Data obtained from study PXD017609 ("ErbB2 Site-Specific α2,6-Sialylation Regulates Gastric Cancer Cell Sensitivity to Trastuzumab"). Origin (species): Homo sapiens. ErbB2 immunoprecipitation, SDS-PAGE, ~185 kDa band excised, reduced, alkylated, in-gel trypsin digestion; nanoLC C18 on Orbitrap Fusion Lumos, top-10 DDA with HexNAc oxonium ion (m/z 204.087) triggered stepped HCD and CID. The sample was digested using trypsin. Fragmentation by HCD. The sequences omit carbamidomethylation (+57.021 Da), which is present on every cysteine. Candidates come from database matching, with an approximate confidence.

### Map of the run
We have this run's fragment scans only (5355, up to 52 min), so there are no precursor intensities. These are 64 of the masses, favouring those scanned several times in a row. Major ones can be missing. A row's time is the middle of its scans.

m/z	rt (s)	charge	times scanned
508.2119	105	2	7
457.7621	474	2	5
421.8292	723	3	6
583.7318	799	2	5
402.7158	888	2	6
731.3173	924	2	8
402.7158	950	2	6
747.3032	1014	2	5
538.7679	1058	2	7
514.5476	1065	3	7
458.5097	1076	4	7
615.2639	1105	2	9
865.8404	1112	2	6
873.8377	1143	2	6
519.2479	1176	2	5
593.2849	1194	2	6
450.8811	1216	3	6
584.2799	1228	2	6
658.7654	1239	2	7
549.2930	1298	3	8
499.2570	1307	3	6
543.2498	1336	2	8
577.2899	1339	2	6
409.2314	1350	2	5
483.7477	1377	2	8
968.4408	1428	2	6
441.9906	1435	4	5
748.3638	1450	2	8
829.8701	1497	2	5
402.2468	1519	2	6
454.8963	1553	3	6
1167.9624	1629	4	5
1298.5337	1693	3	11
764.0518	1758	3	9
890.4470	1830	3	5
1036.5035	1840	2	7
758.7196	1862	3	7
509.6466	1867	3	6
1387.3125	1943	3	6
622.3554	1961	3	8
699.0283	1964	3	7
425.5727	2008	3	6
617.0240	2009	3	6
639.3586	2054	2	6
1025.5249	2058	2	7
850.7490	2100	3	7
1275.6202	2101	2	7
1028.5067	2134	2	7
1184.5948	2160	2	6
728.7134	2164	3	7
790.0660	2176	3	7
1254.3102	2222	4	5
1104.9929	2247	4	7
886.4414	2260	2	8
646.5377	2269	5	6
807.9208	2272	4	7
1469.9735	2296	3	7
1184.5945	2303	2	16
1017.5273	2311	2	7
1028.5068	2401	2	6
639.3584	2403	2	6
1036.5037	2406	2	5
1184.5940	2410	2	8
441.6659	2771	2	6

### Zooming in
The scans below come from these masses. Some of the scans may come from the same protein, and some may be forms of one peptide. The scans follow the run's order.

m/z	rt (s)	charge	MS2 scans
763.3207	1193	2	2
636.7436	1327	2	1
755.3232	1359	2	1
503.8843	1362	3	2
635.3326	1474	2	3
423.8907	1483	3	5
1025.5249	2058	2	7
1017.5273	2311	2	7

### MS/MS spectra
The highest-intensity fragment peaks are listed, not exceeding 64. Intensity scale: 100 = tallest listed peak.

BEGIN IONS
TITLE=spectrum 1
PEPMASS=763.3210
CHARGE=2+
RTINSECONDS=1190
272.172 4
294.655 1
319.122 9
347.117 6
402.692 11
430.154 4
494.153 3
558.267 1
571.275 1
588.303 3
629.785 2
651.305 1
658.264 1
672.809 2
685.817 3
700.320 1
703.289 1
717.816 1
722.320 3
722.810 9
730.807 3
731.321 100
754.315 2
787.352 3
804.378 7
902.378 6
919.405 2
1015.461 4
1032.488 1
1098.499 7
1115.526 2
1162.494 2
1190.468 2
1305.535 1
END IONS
Assignments:
ion	m/z
y2+ +PR	272.172
y4+ +CR	588.303
y6+ +SE	804.378
y6++	402.692
y7+ +D	919.405
y8+ +I	1032.488
b2+ +CW	347.117
b3+ +M(ox)	494.153
y4-NH3+	571.275
y5-NH3+	700.320
y6-NH3+	787.352
y7-NH3+	902.378
y8-NH3+	1015.461
y9-CH4SO+	1115.526
y9-NH3+	1162.494
b3-CH4SO+	430.154
b5-CH4SO+	658.264
b9-CH4SO+	1190.468
a2+	319.122
precursor-CH4SO++	731.321
precursor-H2O++	754.315
Possible sequences:
1) CWM(ox)IDSECRPR | almost certain, 99%

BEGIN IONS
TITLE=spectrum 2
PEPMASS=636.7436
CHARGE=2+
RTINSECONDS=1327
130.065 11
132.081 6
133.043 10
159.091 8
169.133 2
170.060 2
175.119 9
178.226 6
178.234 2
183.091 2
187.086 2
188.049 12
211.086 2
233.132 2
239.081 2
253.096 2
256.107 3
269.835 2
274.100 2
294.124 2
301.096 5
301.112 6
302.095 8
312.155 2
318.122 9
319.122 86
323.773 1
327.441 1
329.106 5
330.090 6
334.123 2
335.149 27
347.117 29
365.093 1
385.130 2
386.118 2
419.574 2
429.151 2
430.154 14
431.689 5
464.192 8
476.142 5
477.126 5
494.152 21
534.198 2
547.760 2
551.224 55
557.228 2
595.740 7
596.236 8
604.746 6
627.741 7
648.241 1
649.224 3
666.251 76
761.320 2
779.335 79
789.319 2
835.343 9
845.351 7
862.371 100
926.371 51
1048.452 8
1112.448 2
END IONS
Against scan 1, the neutral mass is about 253.15 Da lighter. Shared peaks include scan 1's b2+ and b3+. Moved by the same mass: scan 1's y4+ to 335.149 (y2+ here), y6+ to 551.224 (y4+ here), y7+ to 666.251 (y5+ here), y8+ to 779.335 (y6+ here).
Assignments:
ion	m/z
y1+ +R	175.119
y2+ +C	335.149
y3+ +E	464.192
y4+ +S	551.224
y5+ +D	666.251
y6+ +I	779.335
y7+ +M(ox)	926.371
y8+ +W	1112.448
b2+ +CW	347.117
b3+ +M(ox)	494.152
y2-NH3+	318.122
y4-NH3+	534.198
y5-H2O+	648.241
y5-NH3+	649.224
y6-H2O+	761.320
y7-CH4SO+	862.371
y8-CH4SO+	1048.452
b2-H2O+	329.106
b3-CH4SO+	430.154
b3-H2O+	476.142
a1+	133.043
a2+	319.122
precursor-CH4SO++	604.746
precursor-H2O++	627.741
WM(ox) internal	334.123
Imm-W	159.091
Possible sequences:
1) CWM(ox)IDSECR | almost certain, 99%

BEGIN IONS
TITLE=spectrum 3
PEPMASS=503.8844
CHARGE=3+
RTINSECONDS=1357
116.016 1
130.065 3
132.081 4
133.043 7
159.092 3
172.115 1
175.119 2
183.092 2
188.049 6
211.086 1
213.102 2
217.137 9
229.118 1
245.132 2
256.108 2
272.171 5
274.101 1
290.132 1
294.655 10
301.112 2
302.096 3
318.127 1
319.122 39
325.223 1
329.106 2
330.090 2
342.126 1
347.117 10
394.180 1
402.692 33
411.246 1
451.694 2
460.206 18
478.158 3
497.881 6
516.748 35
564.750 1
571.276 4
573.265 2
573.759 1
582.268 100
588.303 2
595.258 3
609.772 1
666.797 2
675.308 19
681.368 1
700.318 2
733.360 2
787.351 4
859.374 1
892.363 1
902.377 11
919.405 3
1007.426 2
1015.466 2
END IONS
Compared with scan 1, this peptide measures about 16.00 Da lighter. Shared peaks include that scan's b2+, y2+, y4+, y6++ and y7+. Shifted by that mass: that scan's b3+ to 478.158.
Assignments:
ion	m/z
y1+ +R	175.119
y2+ +P	272.171
y4+ +CR	588.303
y4++	294.655
y6++ +SE	402.692
y7+ +D	919.405
y7++	460.206
y8++ +I	516.748
y9++ +M	582.268
y10++ +W	675.308
b2+ +CW	347.117
b3+ +M	478.158
y3-NH3+	411.246
y4-NH3+	571.276
y5-NH3+	700.318
y6-NH3+	787.351
y6-NH3++	394.180
y7-NH3+	902.377
y7-NH3++	451.694
y8-NH3+	1015.466
y9-H2O++	573.265
y9-NH3++	573.759
y10-NH3++	666.797
b2-H2O+	329.106
a1+	133.043
a2+	319.122
precursor-H2O+++	497.881
MI-CO internal	217.137
ID internal	229.118
MI internal	245.132
WM-CO internal	290.132
WM internal	318.127
Imm-W	159.092
Possible sequences:
1) CWMIDSECRPR | almost certain, 99%

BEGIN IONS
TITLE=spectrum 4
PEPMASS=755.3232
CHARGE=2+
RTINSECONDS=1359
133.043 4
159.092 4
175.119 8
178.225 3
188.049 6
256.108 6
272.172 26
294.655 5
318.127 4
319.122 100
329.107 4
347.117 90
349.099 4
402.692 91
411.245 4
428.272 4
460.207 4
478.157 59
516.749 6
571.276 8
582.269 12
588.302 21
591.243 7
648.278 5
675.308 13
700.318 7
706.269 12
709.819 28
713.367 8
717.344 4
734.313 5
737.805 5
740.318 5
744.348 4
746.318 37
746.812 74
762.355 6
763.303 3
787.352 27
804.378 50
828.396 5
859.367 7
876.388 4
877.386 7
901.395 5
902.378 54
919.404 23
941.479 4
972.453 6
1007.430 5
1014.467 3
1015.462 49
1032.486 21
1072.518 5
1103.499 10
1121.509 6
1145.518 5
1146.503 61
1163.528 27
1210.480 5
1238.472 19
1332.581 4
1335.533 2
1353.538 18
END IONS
The same neutral mass as scan 3, in a different charge state and at about the same time. Recurring here: scan 3's y2+, y4+, y6++, y7+, y7++, y8++, y9++ and y10++.
Assignments:
ion	m/z
y1+ +R	175.119
y2+ +P	272.172
y3+ +R	428.272
y4+ +C	588.302
y5+ +E	717.344
y6+ +S	804.378
y6++	402.692
y7+ +D	919.404
y7++	460.207
y8+ +I	1032.486
y8++	516.749
y9+ +M	1163.528
y9++	582.269
y10++ +W	675.308
b2+ +CW	347.117
b3+ +M	478.157
b4+ +I	591.243
b5+ +D	706.269
b9+	1238.472
b10+ +P	1335.533
y3-NH3+	411.245
y4-NH3+	571.276
y5-NH3+	700.318
y6-NH3+	787.352
y7-H2O+	901.395
y7-NH3+	902.378
y8-NH3+	1015.462
y9-H2O+	1145.518
y9-NH3+	1146.503
y10-NH3+	1332.581
b2-H2O+	329.107
a1+	133.043
a2+	319.122
a9+	1210.480
precursor-H2O++	746.318
precursor-NH3++	746.812
WM internal	318.127
Imm-W	159.092
Possible sequences:
1) CWMIDSECRPR | almost certain, 99%

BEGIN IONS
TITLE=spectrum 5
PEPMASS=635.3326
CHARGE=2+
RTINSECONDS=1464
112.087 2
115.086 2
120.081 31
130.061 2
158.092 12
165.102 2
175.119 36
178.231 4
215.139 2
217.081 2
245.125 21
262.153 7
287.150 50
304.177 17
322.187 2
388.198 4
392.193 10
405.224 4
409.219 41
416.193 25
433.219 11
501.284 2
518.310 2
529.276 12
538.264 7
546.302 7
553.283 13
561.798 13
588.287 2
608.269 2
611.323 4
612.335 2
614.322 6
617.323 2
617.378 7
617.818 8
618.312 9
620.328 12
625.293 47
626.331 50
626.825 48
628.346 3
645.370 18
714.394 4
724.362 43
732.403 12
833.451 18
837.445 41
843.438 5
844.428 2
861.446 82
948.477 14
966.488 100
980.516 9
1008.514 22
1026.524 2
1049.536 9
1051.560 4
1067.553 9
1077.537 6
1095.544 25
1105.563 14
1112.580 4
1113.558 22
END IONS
Assignments:
ion	m/z
y1+ +R	175.119
y2+ +S	262.153
y3+ +F	409.219
y4+ +E	538.264
y5+ +S	625.293
y6+ +V	724.362
y7+ +L	837.445
y8+ +E	966.488
y9++ +R	561.798
b2+ +FR	304.177
b3+ +E	433.219
b4+ +L	546.302
b5+ +V	645.370
b6+ +S	732.403
b7+ +E	861.446
b8+ +F	1008.514
b9+ +S	1095.544
y1-NH3+	158.092
y2-NH3+	245.125
y3-NH3+	392.193
y5-NH3+	608.269
y8-H2O+	948.477
y9-NH3+	1105.563
y9-NH3++	553.283
b2-NH3+	287.150
b3-NH3+	416.193
b4-NH3+	529.276
b5-NH3+	628.346
b6-H2O+	714.394
b7-H2O+	843.438
b9-H2O+	1077.537
a3+	405.224
a4+	518.310
a5+	617.378
a7+	833.451
a8+	980.516
a9+	1067.553
precursor-H2O++	626.331
precursor-NH3++	626.825
SE internal	217.081
Imm-R-NH3	112.087
Imm-F	120.081
Possible sequences:
1) FRELVSEFSR | almost certain, 99%

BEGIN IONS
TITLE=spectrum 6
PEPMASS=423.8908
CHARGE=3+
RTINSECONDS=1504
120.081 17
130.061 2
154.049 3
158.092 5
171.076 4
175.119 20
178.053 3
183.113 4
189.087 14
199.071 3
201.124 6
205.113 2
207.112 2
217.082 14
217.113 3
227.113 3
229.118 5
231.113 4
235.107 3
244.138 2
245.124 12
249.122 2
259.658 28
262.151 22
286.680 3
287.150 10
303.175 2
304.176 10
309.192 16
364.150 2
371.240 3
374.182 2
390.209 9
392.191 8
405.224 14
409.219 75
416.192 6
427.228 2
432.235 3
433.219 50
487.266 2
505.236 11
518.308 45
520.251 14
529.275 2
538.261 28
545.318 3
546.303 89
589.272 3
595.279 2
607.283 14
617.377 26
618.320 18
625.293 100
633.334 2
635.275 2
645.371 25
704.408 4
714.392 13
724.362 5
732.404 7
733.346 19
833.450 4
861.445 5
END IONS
Same neutral mass as scan 5, at another charge. The peaks in common include scan 5's b6+, b7+, y1+, y2+, y3+, y4+, y5+ and y6+.
Assignments:
ion	m/z
y1+ +R	175.119
y2+ +S	262.151
y3+ +F	409.219
y3++	205.113
y4+ +E	538.261
y5+ +S	625.293
y6+ +V	724.362
b2+ +FR	304.176
b3+ +E	433.219
b3++	217.113
b4+ +L	546.303
b5+ +V	645.371
b6+ +S	732.404
b7+ +E	861.445
y1-NH3+	158.092
y2-H2O+	244.138
y2-NH3+	245.124
y3-NH3+	392.191
y4-H2O+	520.251
y5-H2O+	607.283
b2-NH3+	287.150
b3-NH3+	416.192
b4-NH3+	529.275
b6-H2O+	714.392
a3+	405.224
a4+	518.308
a5+	617.377
a6+	704.408
a7+	833.450
SE-CO internal	189.087
SE-H2O internal	199.071
FS-CO internal	207.112
SE internal	217.082
FS internal	235.107
SEF internal	364.150
Imm-F	120.081
Possible sequences:
1) FRELVSEFSR | almost certain, 99%

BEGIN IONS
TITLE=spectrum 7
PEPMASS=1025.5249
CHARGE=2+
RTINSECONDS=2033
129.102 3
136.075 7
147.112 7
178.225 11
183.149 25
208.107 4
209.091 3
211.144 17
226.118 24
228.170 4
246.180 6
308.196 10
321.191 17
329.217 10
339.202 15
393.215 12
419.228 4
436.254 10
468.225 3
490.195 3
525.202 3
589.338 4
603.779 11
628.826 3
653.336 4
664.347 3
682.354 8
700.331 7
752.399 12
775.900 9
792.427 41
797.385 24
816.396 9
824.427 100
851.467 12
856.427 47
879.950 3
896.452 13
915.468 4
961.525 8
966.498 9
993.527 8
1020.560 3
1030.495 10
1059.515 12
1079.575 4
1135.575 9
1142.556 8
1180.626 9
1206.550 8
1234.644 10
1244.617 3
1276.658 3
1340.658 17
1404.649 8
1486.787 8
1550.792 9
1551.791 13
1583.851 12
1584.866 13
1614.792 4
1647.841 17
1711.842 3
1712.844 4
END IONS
Assignments:
ion	m/z
y1+ +K	147.112
y2+ +V	246.180
y3+ +M(ox)	393.215
y5+ +M(ox)I	653.336
y6+ +Y	816.396
y7+ +V	915.468
y8+ +D	1030.495
y10+ +TI	1244.617
y11+ +C	1404.649
y13+ +PI	1614.792
y14+ +P	1711.842
y14++	856.427
b2+ +LP	211.144
b3+ +Q	339.202
b4+ +P	436.254
b9+	1020.560
b10+ +D	1135.575
b11+ +V	1234.644
y1-H2O+	129.102
y2-H2O+	228.170
y3-CH4SO+	329.217
y5-CH4SO+	589.338
y6-CH4SO+	752.399
y7-CH4SO+	851.467
y8-CH4SO+	966.498
y9-CH4SO+	1079.575
y10-CH4SO+	1180.626
y11-CH4SO+	1340.658
y13-CH4SO+	1550.792
y14-CH4SO+	1647.841
y14-CH4SO++	824.427
b3-H2O+	321.191
b4-NH3+	419.228
a2+	183.149
precursor-CH4SO++	993.527
PPI internal	308.196
PPIC internal	468.225
CTID internal	490.195
DVYM(ox) internal	525.202
PPICTI internal	682.354
PICTID internal	700.331
Imm-Y	136.075
y13-CH4SO+ M+1	1551.791
y14+ M+1	1712.844
Possible sequences:
1) LPQPPICTIDVYM(ox)IM(ox)VK | almost certain, 99%

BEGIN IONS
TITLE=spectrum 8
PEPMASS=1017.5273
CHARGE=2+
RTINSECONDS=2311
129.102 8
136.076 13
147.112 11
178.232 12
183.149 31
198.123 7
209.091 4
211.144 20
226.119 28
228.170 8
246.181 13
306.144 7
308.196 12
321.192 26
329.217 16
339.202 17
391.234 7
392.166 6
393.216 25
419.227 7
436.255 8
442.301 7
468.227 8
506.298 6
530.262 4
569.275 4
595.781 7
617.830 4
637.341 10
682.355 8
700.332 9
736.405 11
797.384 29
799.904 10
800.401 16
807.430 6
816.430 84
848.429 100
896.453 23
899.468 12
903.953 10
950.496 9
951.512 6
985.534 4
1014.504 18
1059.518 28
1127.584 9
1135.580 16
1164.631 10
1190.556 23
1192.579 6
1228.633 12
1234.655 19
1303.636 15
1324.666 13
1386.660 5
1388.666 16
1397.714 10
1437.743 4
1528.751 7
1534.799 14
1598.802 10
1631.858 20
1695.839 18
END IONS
Against scan 7, this peptide measures about 16.00 Da lighter. Recurring here: scan 7's b2+, b3+, b4+, b10+, b11+, y1+, y2+ and y3+. Shifted by that mass: scan 7's y5+ to 637.341, y6+ to 800.401, y7+ to 899.468, y8+ to 1014.504, y10+ to 1228.633.
Assignments:
ion	m/z
y1+ +K	147.112
y2+ +V	246.181
y3+ +M(ox)	393.216
y4+ +I	506.298
y5+ +M	637.341
y6+ +Y	800.401
y7+ +V	899.468
y8+ +D	1014.504
y9+ +I	1127.584
y10+ +T	1228.633
y11+ +C	1388.666
y13+ +PI	1598.802
y13++	799.904
y14+ +P	1695.839
y14++	848.429
b2+ +LP	211.144
b3+ +Q	339.202
b4+ +P	436.255
b10+	1135.580
b11+ +V	1234.655
b12+ +Y	1397.714
b13+ +M	1528.751
y1-H2O+	129.102
y2-H2O+	228.170
y3-CH4SO+	329.217
y4-CH4SO+	442.301
y6-CH4SO+	736.405
y8-CH4SO+	950.496
y10-CH4SO+	1164.631
y11-CH4SO+	1324.666
y12-CH4SO+	1437.743
y13-CH4SO+	1534.799
y14-CH4SO+	1631.858
y14-CH4SO++	816.430
y15-NH3++	903.953
b3-H2O+	321.192
b4-NH3+	419.227
a2+	183.149
PQ-CO internal	198.123
PQ internal	226.119
PPI internal	308.196
MIM(ox) internal	392.166
PPIC internal	468.227
PPICT internal	569.275
PPICTI internal	682.355
PICTID internal	700.332
Imm-Y	136.076
Possible sequences:
1) LPQPPICTIDVYMIM(ox)VK | almost certain, 99%

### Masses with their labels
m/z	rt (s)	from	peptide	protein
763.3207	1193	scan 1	CWM(ox)IDSECRPR	ERBB2
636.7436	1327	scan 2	CWM(ox)IDSECR	ERBB2
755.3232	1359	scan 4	CWMIDSECRPR	ERBB2
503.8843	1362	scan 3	CWMIDSECRPR	ERBB2
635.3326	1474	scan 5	FRELVSEFSR	ERBB2
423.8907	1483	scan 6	FRELVSEFSR	ERBB2
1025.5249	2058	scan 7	LPQPPICTIDVYM(ox)IM(ox)VK	ERBB2 (or a close relative)
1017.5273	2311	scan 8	LPQPPICTIDVYMIM(ox)VK	ERBB2 (or a close relative)

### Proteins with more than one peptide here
- Scans 1, 2, 3, 4, 5, 6, 7 and 8: 4 peptides of Receptor tyrosine-protein kinase erbB-2 (ERBB2, P04626). These scans cover residues 941-978 of its 1255 residues. 1 of the peptides could also come from a close relative.